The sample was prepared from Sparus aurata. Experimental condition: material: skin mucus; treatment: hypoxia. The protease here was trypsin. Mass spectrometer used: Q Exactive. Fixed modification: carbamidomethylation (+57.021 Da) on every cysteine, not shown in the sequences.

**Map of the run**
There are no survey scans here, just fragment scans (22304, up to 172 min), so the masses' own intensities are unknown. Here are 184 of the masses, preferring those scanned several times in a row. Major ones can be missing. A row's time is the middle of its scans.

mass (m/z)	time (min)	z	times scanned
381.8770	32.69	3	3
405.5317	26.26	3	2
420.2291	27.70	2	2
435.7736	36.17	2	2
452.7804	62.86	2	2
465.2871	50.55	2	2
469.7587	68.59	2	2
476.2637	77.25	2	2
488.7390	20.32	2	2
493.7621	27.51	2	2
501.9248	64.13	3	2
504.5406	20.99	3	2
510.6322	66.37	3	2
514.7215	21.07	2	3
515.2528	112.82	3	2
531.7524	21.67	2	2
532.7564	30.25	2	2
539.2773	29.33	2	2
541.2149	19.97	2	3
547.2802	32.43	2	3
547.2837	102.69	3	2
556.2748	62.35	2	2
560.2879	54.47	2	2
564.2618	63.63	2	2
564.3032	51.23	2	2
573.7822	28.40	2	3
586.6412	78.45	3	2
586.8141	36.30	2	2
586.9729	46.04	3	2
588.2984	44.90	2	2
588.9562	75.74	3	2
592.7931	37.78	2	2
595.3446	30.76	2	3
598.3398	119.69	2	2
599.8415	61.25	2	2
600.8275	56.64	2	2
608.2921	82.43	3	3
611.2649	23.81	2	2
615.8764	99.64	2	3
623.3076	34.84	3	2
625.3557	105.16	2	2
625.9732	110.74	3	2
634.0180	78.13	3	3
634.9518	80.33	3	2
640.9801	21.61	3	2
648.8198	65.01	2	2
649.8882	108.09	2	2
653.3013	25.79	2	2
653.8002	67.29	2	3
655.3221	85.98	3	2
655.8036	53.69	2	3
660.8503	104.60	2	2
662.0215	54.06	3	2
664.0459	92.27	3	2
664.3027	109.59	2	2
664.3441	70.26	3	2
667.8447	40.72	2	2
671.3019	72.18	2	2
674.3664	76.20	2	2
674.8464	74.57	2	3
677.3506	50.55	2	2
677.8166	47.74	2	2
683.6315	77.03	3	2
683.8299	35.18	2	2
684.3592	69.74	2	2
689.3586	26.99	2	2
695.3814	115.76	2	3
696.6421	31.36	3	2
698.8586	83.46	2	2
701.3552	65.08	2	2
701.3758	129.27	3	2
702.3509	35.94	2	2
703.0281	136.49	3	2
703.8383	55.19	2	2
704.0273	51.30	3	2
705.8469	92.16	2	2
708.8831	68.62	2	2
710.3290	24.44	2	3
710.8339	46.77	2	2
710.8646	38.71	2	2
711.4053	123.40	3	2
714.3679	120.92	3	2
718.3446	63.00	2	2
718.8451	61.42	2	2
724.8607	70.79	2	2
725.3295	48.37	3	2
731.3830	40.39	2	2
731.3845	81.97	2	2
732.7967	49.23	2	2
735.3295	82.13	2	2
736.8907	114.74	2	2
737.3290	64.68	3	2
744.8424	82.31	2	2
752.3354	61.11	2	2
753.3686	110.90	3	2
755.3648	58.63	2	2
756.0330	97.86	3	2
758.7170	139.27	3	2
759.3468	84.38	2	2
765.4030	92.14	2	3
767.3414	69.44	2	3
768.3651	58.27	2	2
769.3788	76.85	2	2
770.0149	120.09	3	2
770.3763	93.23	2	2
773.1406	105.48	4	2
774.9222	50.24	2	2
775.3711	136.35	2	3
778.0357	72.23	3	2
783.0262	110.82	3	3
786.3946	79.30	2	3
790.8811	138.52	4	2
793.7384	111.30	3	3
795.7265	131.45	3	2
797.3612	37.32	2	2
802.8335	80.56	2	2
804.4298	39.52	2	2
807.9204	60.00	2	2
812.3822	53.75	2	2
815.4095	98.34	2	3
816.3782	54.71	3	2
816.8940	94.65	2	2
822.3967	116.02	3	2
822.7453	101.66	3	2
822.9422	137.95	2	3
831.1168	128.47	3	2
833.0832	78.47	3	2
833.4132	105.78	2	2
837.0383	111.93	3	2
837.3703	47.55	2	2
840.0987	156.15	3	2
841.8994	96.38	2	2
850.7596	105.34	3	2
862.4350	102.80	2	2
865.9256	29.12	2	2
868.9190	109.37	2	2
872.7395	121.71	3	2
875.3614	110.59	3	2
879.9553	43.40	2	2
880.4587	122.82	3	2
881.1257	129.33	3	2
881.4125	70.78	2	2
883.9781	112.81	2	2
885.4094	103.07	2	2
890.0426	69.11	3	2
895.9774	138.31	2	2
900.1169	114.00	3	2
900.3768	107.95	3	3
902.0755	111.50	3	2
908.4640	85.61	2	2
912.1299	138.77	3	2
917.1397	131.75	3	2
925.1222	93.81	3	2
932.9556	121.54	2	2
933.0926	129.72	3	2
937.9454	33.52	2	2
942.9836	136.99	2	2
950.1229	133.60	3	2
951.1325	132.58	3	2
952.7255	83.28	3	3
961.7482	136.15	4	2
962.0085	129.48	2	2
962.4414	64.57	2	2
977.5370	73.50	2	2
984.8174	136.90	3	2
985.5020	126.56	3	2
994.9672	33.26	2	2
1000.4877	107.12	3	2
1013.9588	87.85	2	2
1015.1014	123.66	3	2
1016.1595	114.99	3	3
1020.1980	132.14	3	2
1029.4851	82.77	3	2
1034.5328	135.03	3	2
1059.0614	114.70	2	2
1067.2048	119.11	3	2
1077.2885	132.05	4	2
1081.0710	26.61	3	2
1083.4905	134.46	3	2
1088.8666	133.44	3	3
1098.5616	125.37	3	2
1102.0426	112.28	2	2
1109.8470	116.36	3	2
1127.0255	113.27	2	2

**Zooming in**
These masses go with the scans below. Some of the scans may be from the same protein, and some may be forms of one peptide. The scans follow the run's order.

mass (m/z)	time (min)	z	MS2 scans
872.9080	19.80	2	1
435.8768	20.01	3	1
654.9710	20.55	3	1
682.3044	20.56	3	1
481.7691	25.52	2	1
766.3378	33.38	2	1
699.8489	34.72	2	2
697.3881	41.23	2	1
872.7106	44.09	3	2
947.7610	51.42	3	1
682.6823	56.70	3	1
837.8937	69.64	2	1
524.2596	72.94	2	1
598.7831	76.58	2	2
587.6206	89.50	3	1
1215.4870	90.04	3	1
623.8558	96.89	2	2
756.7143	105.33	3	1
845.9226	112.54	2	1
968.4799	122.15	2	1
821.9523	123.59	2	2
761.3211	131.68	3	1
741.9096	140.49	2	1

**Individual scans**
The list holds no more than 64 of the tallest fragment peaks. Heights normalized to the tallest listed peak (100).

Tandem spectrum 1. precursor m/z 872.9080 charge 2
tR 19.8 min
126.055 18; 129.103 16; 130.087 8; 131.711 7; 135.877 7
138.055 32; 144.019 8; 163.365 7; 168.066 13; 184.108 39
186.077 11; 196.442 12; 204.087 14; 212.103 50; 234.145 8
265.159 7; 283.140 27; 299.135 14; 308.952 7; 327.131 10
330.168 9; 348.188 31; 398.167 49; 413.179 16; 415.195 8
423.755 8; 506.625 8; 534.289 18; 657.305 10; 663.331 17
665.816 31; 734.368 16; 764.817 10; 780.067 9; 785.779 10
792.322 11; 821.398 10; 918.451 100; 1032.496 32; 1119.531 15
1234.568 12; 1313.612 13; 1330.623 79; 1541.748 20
Matches: {"RAADPNSNPSAESVNSK at M+1": "55%", "RAADPN(deam)SNPSAESVNSK": "30%"}
A deamidated peptide is hard to tell from a heavier isotope of the unmodified one.
Source protein: PDS5 cohesin associated factor A (PDS5A, A0A671TFZ7)
Assignments, taking the likeliest candidate:
126.055 18 [?]; 129.103 16 [y1-H2O]; 130.087 8 [y1-NH3]; 131.711 7 [?]; 135.877 7 [?]
138.055 32 [?]; 144.019 8 [?]; 163.365 7 [?]; 168.066 13 [?]; 184.108 39 [int PN-CO]
186.077 11 [?]; 196.442 12 [?]; 204.087 14 [?]; 212.103 50 [int PN]; 234.145 8 [y2]
265.159 7 [?]; 283.140 27 [?]; 299.135 14 [int PNS]; 308.952 7 [?]; 327.131 10 [int DPN]
330.168 9 [?]; 348.188 31 [y3]; 398.167 49 [int ADPN]; 413.179 16 [int PNSN]; 415.195 8 [?]
423.755 8 [?]; 506.625 8 [?]; 534.289 18 [y5]; 657.305 10 [y13-NH3++]; 663.331 17 [y6]
665.816 31 [y13++]; 734.368 16 [y7]; 764.817 10 [?]; 780.067 9 [?]; 785.779 10 [?]
792.322 11 [?]; 821.398 10 [y8]; 918.451 100 [y9]; 1032.496 32 [y10]; 1119.531 15 [y11]
1234.568 12 [?]; 1313.612 13 [?]; 1330.623 79 [y13]; 1541.748 20 [?]

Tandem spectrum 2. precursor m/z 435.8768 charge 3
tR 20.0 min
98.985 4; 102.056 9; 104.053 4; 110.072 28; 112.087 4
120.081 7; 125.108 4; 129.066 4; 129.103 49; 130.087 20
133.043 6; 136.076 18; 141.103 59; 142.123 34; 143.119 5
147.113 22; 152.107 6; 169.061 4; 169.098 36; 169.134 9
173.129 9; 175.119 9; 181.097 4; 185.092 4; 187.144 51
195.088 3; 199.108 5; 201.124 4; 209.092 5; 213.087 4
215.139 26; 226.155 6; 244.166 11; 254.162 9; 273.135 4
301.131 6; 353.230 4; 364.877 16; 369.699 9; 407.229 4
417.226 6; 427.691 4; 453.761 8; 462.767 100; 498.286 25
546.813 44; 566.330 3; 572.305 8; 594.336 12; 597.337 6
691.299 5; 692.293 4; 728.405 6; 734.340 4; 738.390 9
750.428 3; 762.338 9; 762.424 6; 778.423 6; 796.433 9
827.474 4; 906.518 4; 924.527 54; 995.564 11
Matches: {"RPYCNAHYPK": "90%"}
Source protein: LIM and SH3 domain protein 1 (LASP1, A0A671W8L0)
Assignments:
98.985 4 [?]; 102.056 9 [?]; 104.053 4 [?]; 110.072 28 [imm(H)]; 112.087 4 [imm(R-NH3)]
120.081 7 [?]; 125.108 4 [?]; 129.066 4 [?]; 129.103 49 [y1-H2O]; 130.087 20 [y1-NH3]
133.043 6 [imm(C(cam))]; 136.076 18 [imm(Y)]; 141.103 59 [?]; 142.123 34 [?]; 143.119 5 [?]
147.113 22 [y1]; 152.107 6 [?]; 169.061 4 [?]; 169.098 36 [?]; 169.134 9 [?]
173.129 9 [?]; 175.119 9 [?]; 181.097 4 [?]; 185.092 4 [?]; 187.144 51 [?]
195.088 3 [?]; 199.108 5 [?]; 201.124 4 [?]; 209.092 5 [?]; 213.087 4 [?]
215.139 26 [?]; 226.155 6 [y2-H2O]; 244.166 11 [y2]; 254.162 9 [b2]; 273.135 4 [?]
301.131 6 [?]; 353.230 4 [?]; 364.877 16 [?]; 369.699 9 [?]; 407.229 4 [y3]
417.226 6 [b3]; 427.691 4 [?]; 453.761 8 [?]; 462.767 100 [?]; 498.286 25 [?]
546.813 44 [?]; 566.330 3 [?]; 572.305 8 [?]; 594.336 12 [?]; 597.337 6 [?]
691.299 5 [b5]; 692.293 4 [?]; 728.405 6 [?]; 734.340 4 [a6]; 738.390 9 [?]
750.428 3 [?]; 762.338 9 [b6]; 762.424 6 [?]; 778.423 6 [?]; 796.433 9 [?]
827.474 4 [?]; 906.518 4 [?]; 924.527 54 [?]; 995.564 11 [?]
Apparently also in the isolation window: ITPAPVRPSGPSK [z=3] - b2 (215.139) | y6 (572.305) | y7 (728.405) | y8 (827.474) | y9 (924.527) | y10 (995.564)

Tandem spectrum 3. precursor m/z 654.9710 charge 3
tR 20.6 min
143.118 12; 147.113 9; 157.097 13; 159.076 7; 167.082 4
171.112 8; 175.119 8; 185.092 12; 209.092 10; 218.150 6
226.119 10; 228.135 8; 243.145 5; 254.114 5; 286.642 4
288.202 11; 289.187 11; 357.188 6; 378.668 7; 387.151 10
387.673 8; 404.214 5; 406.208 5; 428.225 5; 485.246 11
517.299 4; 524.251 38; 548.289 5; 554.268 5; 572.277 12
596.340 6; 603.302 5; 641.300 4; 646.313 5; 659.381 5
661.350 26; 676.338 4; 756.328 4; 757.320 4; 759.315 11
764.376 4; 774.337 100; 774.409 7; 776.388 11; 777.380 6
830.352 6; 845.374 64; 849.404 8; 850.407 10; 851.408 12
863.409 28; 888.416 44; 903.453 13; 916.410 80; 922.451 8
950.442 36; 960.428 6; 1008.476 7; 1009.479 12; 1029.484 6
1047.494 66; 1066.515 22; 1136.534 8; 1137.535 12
Matches: {"RAEAGSSDAAPSSDGSLDAAK": "99%"}
Source protein: General vesicular transport factor p115 (USO1, A0A671WMY0)
Assignments:
143.118 12 [?]; 147.113 9 [y1]; 157.097 13 [int PS-CO]; 159.076 7 [?]; 167.082 4 [int PS-H2O]
171.112 8 [?]; 175.119 8 [?]; 185.092 12 [int PS]; 209.092 10 [?]; 218.150 6 [y2]
226.119 10 [?]; 228.135 8 [?]; 243.145 5 [?]; 254.114 5 [?]; 286.642 4 [b6++]
288.202 11 [?]; 289.187 11 [y3]; 357.188 6 [b3]; 378.668 7 [b8-H2O++]; 387.151 10 [int PSSD]
387.673 8 [b8++]; 404.214 5 [y4]; 406.208 5 [?]; 428.225 5 [b4]; 485.246 11 [b5]
517.299 4 [y5]; 524.251 38 [y11++]; 548.289 5 [?]; 554.268 5 [b6-H2O]; 572.277 12 [b6]
596.340 6 [?]; 603.302 5 [?]; 641.300 4 [b7-H2O]; 646.313 5 [?]; 659.381 5 [?]
661.350 26 [y7]; 676.338 4 [?]; 756.328 4 [b8-H2O]; 757.320 4 [?]; 759.315 11 [?]
764.376 4 [?]; 774.337 100 [b8]; 774.409 7 [?]; 776.388 11 [?]; 777.380 6 [?]
830.352 6 [?]; 845.374 64 [b9]; 849.404 8 [?]; 850.407 10 [?]; 851.408 12 [?]
863.409 28 [y9]; 888.416 44 [a10]; 903.453 13 [?]; 916.410 80 [b10]; 922.451 8 [?]
950.442 36 [y10]; 960.428 6 [?]; 1008.476 7 [?]; 1009.479 12 [?]; 1029.484 6 [y11-H2O]
1047.494 66 [y11]; 1066.515 22 [?]; 1136.534 8 [?]; 1137.535 12 [?]
Apparently also in the isolation window: NKYEDEINKR [z=2] - y1 (175.119) | b2 (243.145) | b3 (406.208) | y5 (659.381) | y6 (774.409) | y7 (903.453) | y8 (1066.515)

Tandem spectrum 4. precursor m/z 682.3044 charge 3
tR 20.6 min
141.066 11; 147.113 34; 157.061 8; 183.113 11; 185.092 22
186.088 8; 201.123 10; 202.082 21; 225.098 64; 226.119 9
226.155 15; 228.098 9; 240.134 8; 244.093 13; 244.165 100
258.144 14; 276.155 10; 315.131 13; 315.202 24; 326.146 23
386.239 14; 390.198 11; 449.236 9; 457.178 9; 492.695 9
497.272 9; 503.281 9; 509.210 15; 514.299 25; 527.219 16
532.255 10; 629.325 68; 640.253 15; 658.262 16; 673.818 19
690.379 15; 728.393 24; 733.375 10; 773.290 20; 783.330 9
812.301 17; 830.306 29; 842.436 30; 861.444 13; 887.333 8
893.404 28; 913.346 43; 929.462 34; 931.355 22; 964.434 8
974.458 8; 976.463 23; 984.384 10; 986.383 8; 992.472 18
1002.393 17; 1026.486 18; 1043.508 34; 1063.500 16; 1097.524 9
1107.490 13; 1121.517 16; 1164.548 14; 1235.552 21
Matches: {"SHTGGSMDGTANSNVDQAAPK": "99%"}
Source protein: N-myc downstream regulated 1a (NDRG1, A0A671YEM3)
Assignments:
141.066 11 [?]; 147.113 34 [y1]; 157.061 8 [?]; 183.113 11 [?]; 185.092 22 [?]
186.088 8 [int AN]; 201.123 10 [?]; 202.082 21 [int NS]; 225.098 64 [b2]; 226.119 9 [?]
226.155 15 [y2-H2O]; 228.098 9 [?]; 240.134 8 [int AAP]; 244.093 13 [int DQ]; 244.165 100 [y2]
258.144 14 [?]; 276.155 10 [?]; 315.131 13 [int DQA]; 315.202 24 [y3]; 326.146 23 [b3]
386.239 14 [y4]; 390.198 11 [?]; 449.236 9 [?]; 457.178 9 [b10-H2O++]; 492.695 9 [b11-H2O++]
497.272 9 [y5-NH3]; 503.281 9 [?]; 509.210 15 [b6-H2O]; 514.299 25 [y5]; 527.219 16 [b6]
532.255 10 [?]; 629.325 68 [y6]; 640.253 15 [b7-H2O]; 658.262 16 [b7]; 673.818 19 [?]
690.379 15 [?]; 728.393 24 [y7]; 733.375 10 [?]; 773.290 20 [b8]; 783.330 9 [?]
812.301 17 [b9-H2O]; 830.306 29 [b9]; 842.436 30 [y8]; 861.444 13 [?]; 887.333 8 [?]
893.404 28 [?]; 913.346 43 [b10-H2O]; 929.462 34 [y9]; 931.355 22 [b10]; 964.434 8 [?]
974.458 8 [?]; 976.463 23 [?]; 984.384 10 [b11-H2O]; 986.383 8 [?]; 992.472 18 [?]
1002.393 17 [b11]; 1026.486 18 [y10-NH3]; 1043.508 34 [y10]; 1063.500 16 [?]; 1097.524 9 [y11-NH3]
1107.490 13 [?]; 1121.517 16 [?]; 1164.548 14 [?]; 1235.552 21 [?]

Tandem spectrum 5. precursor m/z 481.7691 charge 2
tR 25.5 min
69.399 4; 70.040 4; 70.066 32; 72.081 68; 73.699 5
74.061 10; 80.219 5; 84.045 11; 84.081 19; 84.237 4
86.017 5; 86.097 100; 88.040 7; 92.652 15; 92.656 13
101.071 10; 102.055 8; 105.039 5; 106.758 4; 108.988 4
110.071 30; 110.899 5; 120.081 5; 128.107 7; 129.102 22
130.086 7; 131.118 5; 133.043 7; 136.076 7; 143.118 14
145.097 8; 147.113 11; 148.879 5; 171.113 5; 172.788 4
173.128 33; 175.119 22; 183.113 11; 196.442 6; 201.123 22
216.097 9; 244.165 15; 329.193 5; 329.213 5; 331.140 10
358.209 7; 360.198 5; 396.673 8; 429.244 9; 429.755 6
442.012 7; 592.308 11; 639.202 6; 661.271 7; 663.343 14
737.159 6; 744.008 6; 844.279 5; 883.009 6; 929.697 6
Matches: {"VTVAYANPK": "99%"}
Source protein: Nucleolin-like (LOC115573135, A0A671XDQ5)
Assignments:
69.399 4 [?]; 70.040 4 [?]; 70.066 32 [imm(P)]; 72.081 68 [imm(V)]; 73.699 5 [?]
74.061 10 [imm(T)]; 80.219 5 [?]; 84.045 11 [?]; 84.081 19 [imm(K-NH3)]; 84.237 4 [?]
86.017 5 [?]; 86.097 100 [?]; 88.040 7 [?]; 92.652 15 [?]; 92.656 13 [?]
101.071 10 [?]; 102.055 8 [?]; 105.039 5 [?]; 106.758 4 [?]; 108.988 4 [?]
110.071 30 [?]; 110.899 5 [?]; 120.081 5 [?]; 128.107 7 [?]; 129.102 22 [y1-H2O]
130.086 7 [y1-NH3]; 131.118 5 [?]; 133.043 7 [?]; 136.076 7 [imm(Y)]; 143.118 14 [?]
145.097 8 [?]; 147.113 11 [y1]; 148.879 5 [?]; 171.113 5 [?]; 172.788 4 [?]
173.128 33 [a2]; 175.119 22 [?]; 183.113 11 [b2-H2O]; 196.442 6 [?]; 201.123 22 [b2]
216.097 9 [?]; 244.165 15 [y2]; 329.193 5 [?]; 329.213 5 [?]; 331.140 10 [?]
358.209 7 [y3]; 360.198 5 [?]; 396.673 8 [?]; 429.244 9 [y4]; 429.755 6 [?]
442.012 7 [?]; 592.308 11 [y5]; 639.202 6 [?]; 661.271 7 [?]; 663.343 14 [y6]
737.159 6 [?]; 744.008 6 [?]; 844.279 5 [?]; 883.009 6 [?]; 929.697 6 [?]

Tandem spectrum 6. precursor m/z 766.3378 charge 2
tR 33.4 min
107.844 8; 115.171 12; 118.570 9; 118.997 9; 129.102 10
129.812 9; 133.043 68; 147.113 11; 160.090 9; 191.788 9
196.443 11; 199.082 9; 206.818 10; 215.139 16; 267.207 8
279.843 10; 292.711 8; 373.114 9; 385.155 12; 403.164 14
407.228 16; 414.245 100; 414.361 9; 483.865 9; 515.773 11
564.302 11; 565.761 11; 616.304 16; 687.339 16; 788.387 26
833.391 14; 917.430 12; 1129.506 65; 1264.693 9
Matches: {"ELCPDETASDPAAR": "90%"}
Source protein: Apolipoprotein M (A0A671U4N2)
Assignments:
107.844 8 [?]; 115.171 12 [?]; 118.570 9 [?]; 118.997 9 [?]; 129.102 10 [?]
129.812 9 [?]; 133.043 68 [imm(C(cam))]; 147.113 11 [?]; 160.090 9 [?]; 191.788 9 [?]
196.443 11 [?]; 199.082 9 [?]; 206.818 10 [?]; 215.139 16 [a2]; 267.207 8 [?]
279.843 10 [?]; 292.711 8 [?]; 373.114 9 [int CPD]; 385.155 12 [b3-H2O]; 403.164 14 [b3]
407.228 16 [?]; 414.245 100 [y4]; 414.361 9 [?]; 483.865 9 [?]; 515.773 11 [?]
564.302 11 [?]; 565.761 11 [?]; 616.304 16 [y6]; 687.339 16 [y7]; 788.387 26 [y8]
833.391 14 [?]; 917.430 12 [y9]; 1129.506 65 [y11]; 1264.693 9 [?]

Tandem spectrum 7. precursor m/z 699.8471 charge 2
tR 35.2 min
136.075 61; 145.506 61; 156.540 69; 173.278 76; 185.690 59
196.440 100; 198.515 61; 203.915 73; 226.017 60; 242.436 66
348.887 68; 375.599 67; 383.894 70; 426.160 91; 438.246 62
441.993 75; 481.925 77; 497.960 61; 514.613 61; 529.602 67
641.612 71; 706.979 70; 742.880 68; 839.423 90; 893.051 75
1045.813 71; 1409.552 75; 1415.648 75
Matches: unassigned

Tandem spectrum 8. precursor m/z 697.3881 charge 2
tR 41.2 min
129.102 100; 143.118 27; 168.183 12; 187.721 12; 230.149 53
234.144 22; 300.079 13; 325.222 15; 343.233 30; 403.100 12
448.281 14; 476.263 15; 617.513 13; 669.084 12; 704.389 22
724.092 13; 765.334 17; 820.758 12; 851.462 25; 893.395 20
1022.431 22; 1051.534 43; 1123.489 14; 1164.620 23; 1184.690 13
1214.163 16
Matches: {"TKIEAFQTQISK": "90%"}
Source protein: Proteasome activator complex subunit 1 (PSME1, A0A671VJZ2)
Assignments:
129.102 100 [y1-H2O]; 143.118 27 [?]; 168.183 12 [?]; 187.721 12 [?]; 230.149 53 [b2]
234.144 22 [y2]; 300.079 13 [?]; 325.222 15 [b3-H2O]; 343.233 30 [b3]; 403.100 12 [?]
448.281 14 [?]; 476.263 15 [?]; 617.513 13 [?]; 669.084 12 [?]; 704.389 22 [y6]
724.092 13 [?]; 765.334 17 [?]; 820.758 12 [?]; 851.462 25 [y7]; 893.395 20 [?]
1022.431 22 [?]; 1051.534 43 [y9]; 1123.489 14 [?]; 1164.620 23 [y10]; 1184.690 13 [?]
1214.163 16 [?]
Apparently also in the isolation window: GLTTEQCEAMVR [z=2] - y4 (476.263) | y6 (765.334) | y7 (893.395) | y8 (1022.431) | y9 (1123.489)

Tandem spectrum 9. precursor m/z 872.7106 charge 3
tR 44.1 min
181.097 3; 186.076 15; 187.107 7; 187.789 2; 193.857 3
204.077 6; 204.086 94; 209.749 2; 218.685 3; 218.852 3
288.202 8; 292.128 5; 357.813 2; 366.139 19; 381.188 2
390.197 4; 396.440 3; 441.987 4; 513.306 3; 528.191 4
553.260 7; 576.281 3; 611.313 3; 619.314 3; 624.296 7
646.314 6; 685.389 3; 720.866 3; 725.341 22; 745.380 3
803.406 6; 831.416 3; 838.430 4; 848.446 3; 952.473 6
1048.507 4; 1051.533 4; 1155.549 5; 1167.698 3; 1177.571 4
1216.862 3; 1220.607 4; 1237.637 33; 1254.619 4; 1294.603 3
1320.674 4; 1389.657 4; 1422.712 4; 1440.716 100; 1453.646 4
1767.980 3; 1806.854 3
Matches: {"SVVN(HexNAc2Hex6)ITAYNEK": "90%"}
Source protein: Pro-cathepsin H (CTSH, A0A671XI91)
Assignments:
181.097 3 [?]; 186.076 15 [HexNAc-H2O oxonium]; 187.107 7 [b2]; 187.789 2 [?]; 193.857 3 [?]
204.077 6 [?]; 204.086 94 [HexNAc oxonium]; 209.749 2 [?]; 218.685 3 [?]; 218.852 3 [?]
288.202 8 [?]; 292.128 5 [?]; 357.813 2 [?]; 366.139 19 [HexHexNAc oxonium]; 381.188 2 [?]
390.197 4 [y3]; 396.440 3 [?]; 441.987 4 [?]; 513.306 3 [b5]; 528.191 4 [Hex2HexNAc oxonium]
553.260 7 [y4]; 576.281 3 [?]; 611.313 3 [?]; 619.314 3 [Y0++]; 624.296 7 [y5]
646.314 6 [?]; 685.389 3 [b7]; 720.866 3 [Y1++]; 725.341 22 [y6]; 745.380 3 [?]
803.406 6 [?]; 831.416 3 [b8-NH3]; 838.430 4 [y7]; 848.446 3 [b8]; 952.473 6 [y8]
1048.507 4 [?]; 1051.533 4 [y9]; 1155.549 5 [?]; 1167.698 3 [?]; 1177.571 4 [?]
1216.862 3 [?]; 1220.607 4 [?]; 1237.637 33 [Y0]; 1254.619 4 [?]; 1294.603 3 [?]
1320.674 4 [?]; 1389.657 4 [?]; 1422.712 4 [?]; 1440.716 100 [Y1]; 1453.646 4 [?]
1767.980 3 [?]; 1806.854 3 [?]

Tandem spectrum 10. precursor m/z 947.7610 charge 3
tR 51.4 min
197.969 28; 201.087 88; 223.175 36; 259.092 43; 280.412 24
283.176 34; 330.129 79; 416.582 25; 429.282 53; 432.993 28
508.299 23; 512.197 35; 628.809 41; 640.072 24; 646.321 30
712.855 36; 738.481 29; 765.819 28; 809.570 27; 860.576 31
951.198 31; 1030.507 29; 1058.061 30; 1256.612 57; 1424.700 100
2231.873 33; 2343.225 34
Matches: {"QAAEEMEVEAEEAPAPENGAEETPGKK": "60%"}
Source protein: Nucleolar protein 56 (NOP56, A0A671U1L6), if the peptide is right
Assignments:
197.969 28 [?]; 201.087 88 [?]; 223.175 36 [?]; 259.092 43 [?]; 280.412 24 [?]
283.176 34 [int PGK]; 330.129 79 [int AEE]; 416.582 25 [?]; 429.282 53 [y4]; 432.993 28 [?]
508.299 23 [?]; 512.197 35 [b5-NH3]; 628.809 41 [y12++]; 640.072 24 [?]; 646.321 30 [?]
712.855 36 [y14++]; 738.481 29 [?]; 765.819 28 [?]; 809.570 27 [?]; 860.576 31 [?]
951.198 31 [?]; 1030.507 29 [y10]; 1058.061 30 [?]; 1256.612 57 [y12]; 1424.700 100 [y14]
2231.873 33 [?]; 2343.225 34 [?]

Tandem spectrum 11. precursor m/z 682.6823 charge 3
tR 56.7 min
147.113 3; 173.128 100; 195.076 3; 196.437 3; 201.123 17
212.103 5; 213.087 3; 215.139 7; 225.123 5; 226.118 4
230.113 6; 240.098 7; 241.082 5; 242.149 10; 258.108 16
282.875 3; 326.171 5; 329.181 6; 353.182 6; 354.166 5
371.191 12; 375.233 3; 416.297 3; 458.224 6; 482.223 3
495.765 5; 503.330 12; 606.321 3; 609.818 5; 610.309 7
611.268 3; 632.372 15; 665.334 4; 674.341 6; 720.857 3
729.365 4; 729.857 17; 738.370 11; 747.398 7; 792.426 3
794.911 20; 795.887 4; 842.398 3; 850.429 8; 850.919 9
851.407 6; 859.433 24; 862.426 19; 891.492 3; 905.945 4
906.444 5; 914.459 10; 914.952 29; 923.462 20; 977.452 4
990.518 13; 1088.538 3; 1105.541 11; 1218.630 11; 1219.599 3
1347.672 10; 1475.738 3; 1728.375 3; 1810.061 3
Matches: {"SLQEIQELDKDDESLRK": "99%"}
Source protein: Rho GDP-dissociation inhibitor 1 (ARHGDIA, A0A671YPH1)
Assignments:
147.113 3 [y1]; 173.128 100 [a2]; 195.076 3 [?]; 196.437 3 [?]; 201.123 17 [b2]
212.103 5 [?]; 213.087 3 [?]; 215.139 7 [?]; 225.123 5 [?]; 226.118 4 [?]
230.113 6 [int QE-CO]; 240.098 7 [int QE-H2O]; 241.082 5 [?]; 242.149 10 [int LQ]; 258.108 16 [int QE]
282.875 3 [?]; 326.171 5 [?]; 329.181 6 [b3]; 353.182 6 [int LQE-H2O]; 354.166 5 [?]
371.191 12 [int LQE]; 375.233 3 [?]; 416.297 3 [y3]; 458.224 6 [b4]; 482.223 3 [?]
495.765 5 [y8++]; 503.330 12 [y4]; 606.321 3 [?]; 609.818 5 [y10++]; 610.309 7 [?]
611.268 3 [?]; 632.372 15 [y5]; 665.334 4 [y11-H2O++]; 674.341 6 [y11++]; 720.857 3 [?]
729.365 4 [y12-H2O++]; 729.857 17 [y12-NH3++]; 738.370 11 [y12++]; 747.398 7 [y6]; 792.426 3 [?]
794.911 20 [y13++]; 795.887 4 [?]; 842.398 3 [?]; 850.429 8 [y14-H2O++]; 850.919 9 [y14-NH3++]
851.407 6 [?]; 859.433 24 [y14++]; 862.426 19 [y7]; 891.492 3 [?]; 905.945 4 [?]
906.444 5 [?]; 914.459 10 [y15-H2O++]; 914.952 29 [y15-NH3++]; 923.462 20 [y15++]; 977.452 4 [?]
990.518 13 [y8]; 1088.538 3 [?]; 1105.541 11 [y9]; 1218.630 11 [y10]; 1219.599 3 [?]
1347.672 10 [y11]; 1475.738 3 [y12]; 1728.375 3 [?]; 1810.061 3 [?]

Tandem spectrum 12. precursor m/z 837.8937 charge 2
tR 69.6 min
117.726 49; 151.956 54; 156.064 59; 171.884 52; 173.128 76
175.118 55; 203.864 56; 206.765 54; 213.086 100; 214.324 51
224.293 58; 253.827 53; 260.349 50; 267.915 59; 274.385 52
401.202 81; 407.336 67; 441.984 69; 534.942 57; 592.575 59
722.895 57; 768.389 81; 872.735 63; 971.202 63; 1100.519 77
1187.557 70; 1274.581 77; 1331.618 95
Matches: {"(ac)-TSLGSSSSSATEYTVR": "90%"}
Source protein: Transcription initiation factor IIF subunit alpha (GTF2F1, A0A671UUG0)
Assignments:
117.726 49 [?]; 151.956 54 [?]; 156.064 59 [?]; 171.884 52 [?]; 173.128 76 [?]
175.118 55 [y1]; 203.864 56 [?]; 206.765 54 [?]; 213.086 100 [b2-H2O]; 214.324 51 [?]
224.293 58 [?]; 253.827 53 [?]; 260.349 50 [?]; 267.915 59 [?]; 274.385 52 [?]
401.202 81 [b4]; 407.336 67 [?]; 441.984 69 [?]; 534.942 57 [?]; 592.575 59 [?]
722.895 57 [?]; 768.389 81 [y6]; 872.735 63 [?]; 971.202 63 [?]; 1100.519 77 [y10]
1187.557 70 [y11]; 1274.581 77 [y12]; 1331.618 95 [y13]

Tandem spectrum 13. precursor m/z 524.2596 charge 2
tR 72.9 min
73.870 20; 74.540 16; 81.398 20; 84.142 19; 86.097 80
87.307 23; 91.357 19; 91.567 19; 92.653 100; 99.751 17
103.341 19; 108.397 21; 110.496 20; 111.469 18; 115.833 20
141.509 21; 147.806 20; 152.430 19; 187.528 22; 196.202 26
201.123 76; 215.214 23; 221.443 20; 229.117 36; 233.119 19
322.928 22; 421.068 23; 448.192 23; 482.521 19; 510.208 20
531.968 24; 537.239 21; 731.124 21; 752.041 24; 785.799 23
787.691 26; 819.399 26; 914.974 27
Matches: unassigned

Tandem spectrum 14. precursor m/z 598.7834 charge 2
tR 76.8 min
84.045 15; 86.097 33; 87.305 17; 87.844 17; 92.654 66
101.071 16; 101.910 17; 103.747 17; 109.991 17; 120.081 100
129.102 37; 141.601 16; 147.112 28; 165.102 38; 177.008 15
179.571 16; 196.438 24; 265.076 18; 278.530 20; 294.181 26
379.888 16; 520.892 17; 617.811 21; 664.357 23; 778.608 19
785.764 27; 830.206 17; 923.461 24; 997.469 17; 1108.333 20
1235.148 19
Matches: unassigned

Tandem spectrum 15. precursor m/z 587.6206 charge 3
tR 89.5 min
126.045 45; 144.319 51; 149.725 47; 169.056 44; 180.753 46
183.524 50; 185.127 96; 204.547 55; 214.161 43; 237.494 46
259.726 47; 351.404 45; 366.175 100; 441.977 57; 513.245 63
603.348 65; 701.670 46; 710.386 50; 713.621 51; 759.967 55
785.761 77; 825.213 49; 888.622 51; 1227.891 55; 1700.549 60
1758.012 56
Matches: {"DIHFMPCSGLTGANLK": "60%"}
Source protein: G1 to S phase transition 1, like (gspt1l, A0A671V5N6), if the peptide is right
Assignments:
126.045 45 [?]; 144.319 51 [?]; 149.725 47 [?]; 169.056 44 [?]; 180.753 46 [?]
183.524 50 [?]; 185.127 96 [?]; 204.547 55 [?]; 214.161 43 [?]; 237.494 46 [?]
259.726 47 [?]; 351.404 45 [?]; 366.175 100 [b3]; 441.977 57 [?]; 513.245 63 [b4]
603.348 65 [y6]; 701.670 46 [?]; 710.386 50 [?]; 713.621 51 [?]; 759.967 55 [?]
785.761 77 [?]; 825.213 49 [?]; 888.622 51 [?]; 1227.891 55 [?]; 1700.549 60 [?]
1758.012 56 [?]

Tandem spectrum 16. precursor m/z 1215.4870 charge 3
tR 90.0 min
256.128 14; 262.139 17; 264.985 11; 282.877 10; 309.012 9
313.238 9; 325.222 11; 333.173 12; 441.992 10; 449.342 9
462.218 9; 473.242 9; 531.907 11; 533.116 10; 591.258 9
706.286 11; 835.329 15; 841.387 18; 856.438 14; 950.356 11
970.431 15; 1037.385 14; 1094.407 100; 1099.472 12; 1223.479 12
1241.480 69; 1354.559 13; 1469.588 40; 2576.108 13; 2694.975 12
Matches: {"SSVPVKEEEEEEDDDDDDIDLFGSDEDEEADK": "90%"}
Source protein: Eukaryotic translation elongation factor 1 delta b (guanine nucleotide exchange protein) (EEF1D, A0A671VTI6)
Assignments:
256.128 14 [b3-H2O]; 262.139 17 [y2]; 264.985 11 [?]; 282.877 10 [?]; 309.012 9 [?]
313.238 9 [?]; 325.222 11 [int PVK]; 333.173 12 [y3]; 441.992 10 [?]; 449.342 9 [?]
462.218 9 [y4]; 473.242 9 [?]; 531.907 11 [?]; 533.116 10 [?]; 591.258 9 [y5]
706.286 11 [y6]; 835.329 15 [y7]; 841.387 18 [?]; 856.438 14 [b8]; 950.356 11 [y8]
970.431 15 [?]; 1037.385 14 [y9]; 1094.407 100 [y10]; 1099.472 12 [?]; 1223.479 12 [?]
1241.480 69 [y11]; 1354.559 13 [y12]; 1469.588 40 [y13]; 2576.108 13 [?]; 2694.975 12 [?]

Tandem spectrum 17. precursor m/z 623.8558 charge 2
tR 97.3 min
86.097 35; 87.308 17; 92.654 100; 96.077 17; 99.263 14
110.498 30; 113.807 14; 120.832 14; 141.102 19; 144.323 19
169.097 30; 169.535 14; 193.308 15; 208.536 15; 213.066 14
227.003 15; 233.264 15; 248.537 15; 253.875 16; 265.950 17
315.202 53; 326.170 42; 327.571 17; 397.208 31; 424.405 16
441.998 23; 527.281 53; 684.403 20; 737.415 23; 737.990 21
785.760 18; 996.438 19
Matches: {"APLDIPIPDPAK": "90%"}
Source protein: Proteasome activator complex subunit 1 (PSME1, A0A671VJZ2)
Assignments:
86.097 35 [imm(L/I)]; 87.308 17 [?]; 92.654 100 [?]; 96.077 17 [?]; 99.263 14 [?]
110.498 30 [?]; 113.807 14 [?]; 120.832 14 [?]; 141.102 19 [a2]; 144.323 19 [?]
169.097 30 [b2]; 169.535 14 [?]; 193.308 15 [?]; 208.536 15 [?]; 213.066 14 [?]
227.003 15 [?]; 233.264 15 [?]; 248.537 15 [?]; 253.875 16 [?]; 265.950 17 [?]
315.202 53 [y3]; 326.170 42 [int PLD]; 327.571 17 [?]; 397.208 31 [b4]; 424.405 16 [?]
441.998 23 [?]; 527.281 53 [y5]; 684.403 20 [?]; 737.415 23 [y7]; 737.990 21 [?]
785.760 18 [?]; 996.438 19 [?]

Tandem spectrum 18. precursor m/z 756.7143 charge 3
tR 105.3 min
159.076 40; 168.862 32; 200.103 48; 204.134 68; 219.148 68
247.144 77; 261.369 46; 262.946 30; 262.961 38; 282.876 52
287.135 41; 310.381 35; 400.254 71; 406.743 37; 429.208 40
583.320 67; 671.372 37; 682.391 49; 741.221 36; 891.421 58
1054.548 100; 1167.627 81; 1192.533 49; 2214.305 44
Matches: {"SAQAALENMNAISEGVVHADLK": "90%"}
Source protein: Nucleolar protein 56 (NOP56, A0A671U1L6)
Assignments:
159.076 40 [b2]; 168.862 32 [?]; 200.103 48 [?]; 204.134 68 [?]; 219.148 68 [?]
247.144 77 [?]; 261.369 46 [?]; 262.946 30 [?]; 262.961 38 [?]; 282.876 52 [?]
287.135 41 [b3]; 310.381 35 [?]; 400.254 71 [?]; 406.743 37 [?]; 429.208 40 [b5]
583.320 67 [y5]; 671.372 37 [?]; 682.391 49 [y6]; 741.221 36 [?]; 891.421 58 [?]
1054.548 100 [y10]; 1167.627 81 [y11]; 1192.533 49 [?]; 2214.305 44 [?]

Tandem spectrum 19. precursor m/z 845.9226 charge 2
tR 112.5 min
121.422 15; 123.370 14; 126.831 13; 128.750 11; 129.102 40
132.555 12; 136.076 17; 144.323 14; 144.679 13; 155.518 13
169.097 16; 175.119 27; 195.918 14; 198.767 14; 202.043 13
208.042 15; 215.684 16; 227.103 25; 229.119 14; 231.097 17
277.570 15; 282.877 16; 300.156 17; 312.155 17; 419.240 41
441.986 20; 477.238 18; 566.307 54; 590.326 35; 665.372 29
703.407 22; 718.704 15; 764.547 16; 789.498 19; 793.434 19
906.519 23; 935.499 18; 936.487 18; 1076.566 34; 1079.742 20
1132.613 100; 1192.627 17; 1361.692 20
Matches: {"VTEDNPELQVFPFR": "99%"}
Source protein: RNA helicase aquarius (AQR, A0A671V0T6)
Assignments:
121.422 15 [?]; 123.370 14 [?]; 126.831 13 [?]; 128.750 11 [?]; 129.102 40 [?]
132.555 12 [?]; 136.076 17 [?]; 144.323 14 [?]; 144.679 13 [?]; 155.518 13 [?]
169.097 16 [?]; 175.119 27 [y1]; 195.918 14 [?]; 198.767 14 [?]; 202.043 13 [?]
208.042 15 [?]; 215.684 16 [?]; 227.103 25 [?]; 229.119 14 [?]; 231.097 17 [?]
277.570 15 [?]; 282.877 16 [?]; 300.156 17 [?]; 312.155 17 [b3-H2O]; 419.240 41 [y3]
441.986 20 [?]; 477.238 18 [?]; 566.307 54 [y4]; 590.326 35 [?]; 665.372 29 [y5]
703.407 22 [?]; 718.704 15 [?]; 764.547 16 [?]; 789.498 19 [?]; 793.434 19 [y6]
906.519 23 [y7]; 935.499 18 [?]; 936.487 18 [?]; 1076.566 34 [?]; 1079.742 20 [?]
1132.613 100 [y9]; 1192.627 17 [?]; 1361.692 20 [y11]

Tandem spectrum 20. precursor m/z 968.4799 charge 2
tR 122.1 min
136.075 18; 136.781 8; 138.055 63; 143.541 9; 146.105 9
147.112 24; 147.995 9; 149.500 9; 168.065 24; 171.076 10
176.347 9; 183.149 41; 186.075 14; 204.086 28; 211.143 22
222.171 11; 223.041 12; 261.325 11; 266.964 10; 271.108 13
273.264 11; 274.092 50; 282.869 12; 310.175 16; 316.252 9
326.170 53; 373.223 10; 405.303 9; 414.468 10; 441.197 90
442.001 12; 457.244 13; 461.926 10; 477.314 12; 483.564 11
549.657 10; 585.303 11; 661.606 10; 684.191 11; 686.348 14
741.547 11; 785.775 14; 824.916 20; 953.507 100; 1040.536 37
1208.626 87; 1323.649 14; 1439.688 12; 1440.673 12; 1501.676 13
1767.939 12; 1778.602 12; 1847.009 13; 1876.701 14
Matches: {"WTPLDDPASPGITGAFYK": "99%"}
Source protein: Carboxypeptidase (SCPEP1, A0A671UCM1)
Assignments:
136.075 18 [imm(Y)]; 136.781 8 [?]; 138.055 63 [?]; 143.541 9 [?]; 146.105 9 [?]
147.112 24 [y1]; 147.995 9 [?]; 149.500 9 [?]; 168.065 24 [?]; 171.076 10 [?]
176.347 9 [?]; 183.149 41 [?]; 186.075 14 [?]; 204.086 28 [?]; 211.143 22 [?]
222.171 11 [?]; 223.041 12 [?]; 261.325 11 [?]; 266.964 10 [?]; 271.108 13 [?]
273.264 11 [?]; 274.092 50 [?]; 282.869 12 [?]; 310.175 16 [y2]; 316.252 9 [?]
326.170 53 [int PLD]; 373.223 10 [?]; 405.303 9 [?]; 414.468 10 [?]; 441.197 90 [int PLDD]
442.001 12 [?]; 457.244 13 [y3]; 461.926 10 [?]; 477.314 12 [?]; 483.564 11 [?]
549.657 10 [?]; 585.303 11 [y5]; 661.606 10 [?]; 684.191 11 [?]; 686.348 14 [y6]
741.547 11 [?]; 785.775 14 [?]; 824.916 20 [y16++]; 953.507 100 [y9]; 1040.536 37 [y10]
1208.626 87 [y12]; 1323.649 14 [y13]; 1439.688 12 [?]; 1440.673 12 [?]; 1501.676 13 [?]
1767.939 12 [?]; 1778.602 12 [?]; 1847.009 13 [?]; 1876.701 14 [?]

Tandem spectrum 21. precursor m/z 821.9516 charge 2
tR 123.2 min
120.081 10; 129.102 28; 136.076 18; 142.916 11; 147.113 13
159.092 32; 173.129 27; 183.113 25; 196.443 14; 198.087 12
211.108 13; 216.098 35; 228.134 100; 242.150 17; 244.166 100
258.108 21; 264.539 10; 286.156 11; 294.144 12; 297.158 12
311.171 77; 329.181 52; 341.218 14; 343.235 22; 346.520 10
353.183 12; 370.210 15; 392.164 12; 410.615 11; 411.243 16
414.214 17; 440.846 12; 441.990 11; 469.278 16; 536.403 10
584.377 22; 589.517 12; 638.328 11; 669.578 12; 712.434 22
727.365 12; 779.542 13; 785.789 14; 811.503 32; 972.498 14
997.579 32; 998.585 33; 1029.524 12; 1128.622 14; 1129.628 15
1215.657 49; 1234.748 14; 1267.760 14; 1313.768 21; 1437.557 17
Matches: {"LNTVSMWVQLQVPK": "99%"}
Source protein: Proteasome activator complex subunit 1 (PSME1, A0A671VJZ2)
Assignments:
120.081 10 [?]; 129.102 28 [y1-H2O]; 136.076 18 [?]; 142.916 11 [?]; 147.113 13 [y1]
159.092 32 [imm(W)]; 173.129 27 [?]; 183.113 25 [?]; 196.443 14 [?]; 198.087 12 [int NT-H2O]
211.108 13 [b2-NH3]; 216.098 35 [int NT]; 228.134 100 [b2]; 242.150 17 [int QL]; 244.166 100 [y2]
258.108 21 [?]; 264.539 10 [?]; 286.156 11 [int WV]; 294.144 12 [?]; 297.158 12 [?]
311.171 77 [b3-H2O]; 329.181 52 [b3]; 341.218 14 [int VQL]; 343.235 22 [y3]; 346.520 10 [?]
353.183 12 [?]; 370.210 15 [int QLQ]; 392.164 12 [?]; 410.615 11 [?]; 411.243 16 [?]
414.214 17 [int WVQ]; 440.846 12 [?]; 441.990 11 [?]; 469.278 16 [int VQLQ]; 536.403 10 [?]
584.377 22 [y5]; 589.517 12 [?]; 638.328 11 [?]; 669.578 12 [?]; 712.434 22 [y6]
727.365 12 [?]; 779.542 13 [?]; 785.789 14 [?]; 811.503 32 [y7]; 972.498 14 [?]
997.579 32 [y8]; 998.585 33 [y8 13C]; 1029.524 12 [?]; 1128.622 14 [y9]; 1129.628 15 [y9 13C]
1215.657 49 [y10]; 1234.748 14 [?]; 1267.760 14 [?]; 1313.768 21 [?]; 1437.557 17 [?]

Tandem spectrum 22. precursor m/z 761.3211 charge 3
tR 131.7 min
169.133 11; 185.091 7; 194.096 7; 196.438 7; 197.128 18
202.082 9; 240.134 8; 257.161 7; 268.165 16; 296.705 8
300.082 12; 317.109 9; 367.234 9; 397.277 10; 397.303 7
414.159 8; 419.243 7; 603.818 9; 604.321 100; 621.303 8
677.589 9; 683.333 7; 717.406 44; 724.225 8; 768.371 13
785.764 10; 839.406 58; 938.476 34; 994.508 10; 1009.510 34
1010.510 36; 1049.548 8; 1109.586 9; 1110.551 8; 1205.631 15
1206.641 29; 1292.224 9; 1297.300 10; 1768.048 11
Matches: {"YSDENGNMDFDNYIGCLVR": "60%"}
Source protein: Calpain small 1a (capns1a, U5YQT2), if the peptide is right
Assignments:
169.133 11 [?]; 185.091 7 [?]; 194.096 7 [?]; 196.438 7 [?]; 197.128 18 [?]
202.082 9 [?]; 240.134 8 [?]; 257.161 7 [y2-NH3]; 268.165 16 [?]; 296.705 8 [?]
300.082 12 [?]; 317.109 9 [?]; 367.234 9 [?]; 397.277 10 [?]; 397.303 7 [?]
414.159 8 [?]; 419.243 7 [?]; 603.818 9 [?]; 604.321 100 [y5]; 621.303 8 [?]
677.589 9 [?]; 683.333 7 [?]; 717.406 44 [y6]; 724.225 8 [?]; 768.371 13 [?]
785.764 10 [?]; 839.406 58 [?]; 938.476 34 [?]; 994.508 10 [y8]; 1009.510 34 [?]
1010.510 36 [?]; 1049.548 8 [?]; 1109.586 9 [?]; 1110.551 8 [?]; 1205.631 15 [?]
1206.641 29 [?]; 1292.224 9 [?]; 1297.300 10 [?]; 1768.048 11 [?]
Apparently also in the isolation window: SNDPVAVAFSDMLR [z=2] - b2 (202.082) | b3 (317.109) | b4 (414.159) | y3 (419.243) | y5 (621.303) | b7 (683.333) | y6 (768.371) | y7 (839.406) | y8 (938.476) | y9 (1009.510) | y11 (1205.631)

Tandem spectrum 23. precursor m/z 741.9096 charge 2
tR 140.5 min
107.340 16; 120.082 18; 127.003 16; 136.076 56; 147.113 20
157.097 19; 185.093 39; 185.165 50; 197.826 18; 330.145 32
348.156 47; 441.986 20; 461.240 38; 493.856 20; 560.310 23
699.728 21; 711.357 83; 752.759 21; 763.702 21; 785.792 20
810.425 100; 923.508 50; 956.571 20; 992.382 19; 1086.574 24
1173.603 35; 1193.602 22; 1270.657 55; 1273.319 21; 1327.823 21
Matches: {"LVPSYLVNFFGAR": "99%"}
Source protein: 3-ketoacyl-CoA reductase (HSD17B12, A0A671XZP5)
Assignments:
107.340 16 [?]; 120.082 18 [imm(F)]; 127.003 16 [?]; 136.076 56 [imm(Y)]; 147.113 20 [?]
157.097 19 [int PS-CO]; 185.093 39 [int PS]; 185.165 50 [a2]; 197.826 18 [?]; 330.145 32 [int PSY-H2O]
348.156 47 [int PSY]; 441.986 20 [?]; 461.240 38 [int PSYL]; 493.856 20 [?]; 560.310 23 [b5]
699.728 21 [?]; 711.357 83 [y6]; 752.759 21 [?]; 763.702 21 [?]; 785.792 20 [?]
810.425 100 [y7]; 923.508 50 [y8]; 956.571 20 [?]; 992.382 19 [?]; 1086.574 24 [y9]
1173.603 35 [y10]; 1193.602 22 [?]; 1270.657 55 [y11]; 1273.319 21 [?]; 1327.823 21 [?]

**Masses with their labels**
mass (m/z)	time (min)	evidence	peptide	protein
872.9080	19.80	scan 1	RAADPNSNPSAESVNSK at M+1 (uncertain)	PDS5A
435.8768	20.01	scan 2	RPYCNAHYPK	LASP1
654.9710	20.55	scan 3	RAEAGSSDAAPSSDGSLDAAK	USO1
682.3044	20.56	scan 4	SHTGGSMDGTANSNVDQAAPK	NDRG1
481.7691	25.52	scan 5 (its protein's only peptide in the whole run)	VTVAYANPK	Nucleolin-like (A0A671XDQ5) (rests on one peptide)
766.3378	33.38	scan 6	ELCPDETASDPAAR	Apolipoprotein M (A0A671U4N2)
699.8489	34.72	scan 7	unlabelled	-
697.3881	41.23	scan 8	TKIEAFQTQISK	PSME1
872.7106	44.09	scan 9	SVVN(HexNAc2Hex6)ITAYNEK	CTSH
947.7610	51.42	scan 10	QAAEEMEVEAEEAPAPENGAEETPGKK (uncertain)	NOP56, if the peptide is right
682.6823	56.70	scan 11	SLQEIQELDKDDESLRK	ARHGDIA
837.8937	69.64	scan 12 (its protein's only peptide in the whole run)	(ac)-TSLGSSSSSATEYTVR	GTF2F1 (rests on one peptide)
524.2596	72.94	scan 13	unlabelled	-
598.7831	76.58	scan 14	unlabelled	-
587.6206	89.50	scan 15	DIHFMPCSGLTGANLK (uncertain)	gspt1l, if the peptide is right
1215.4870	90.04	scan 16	SSVPVKEEEEEEDDDDDDIDLFGSDEDEEADK	EEF1D
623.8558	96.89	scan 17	APLDIPIPDPAK	PSME1
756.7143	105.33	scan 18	SAQAALENMNAISEGVVHADLK	NOP56
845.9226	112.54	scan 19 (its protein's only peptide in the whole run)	VTEDNPELQVFPFR	AQR (rests on one peptide)
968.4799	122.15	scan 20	WTPLDDPASPGITGAFYK	SCPEP1
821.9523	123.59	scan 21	LNTVSMWVQLQVPK	PSME1
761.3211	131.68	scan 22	YSDENGNMDFDNYIGCLVR (uncertain)	capns1a, if the peptide is right
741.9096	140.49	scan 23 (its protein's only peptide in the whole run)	LVPSYLVNFFGAR	HSD17B12 (rests on one peptide)

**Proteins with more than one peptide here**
- Scans 8, 17 and 21: 3 peptides of Proteasome activator complex subunit 1 (PSME1, A0A671VJZ2). These scans cover residues 58-69, 129-142 and 166-177 of its 250 residues.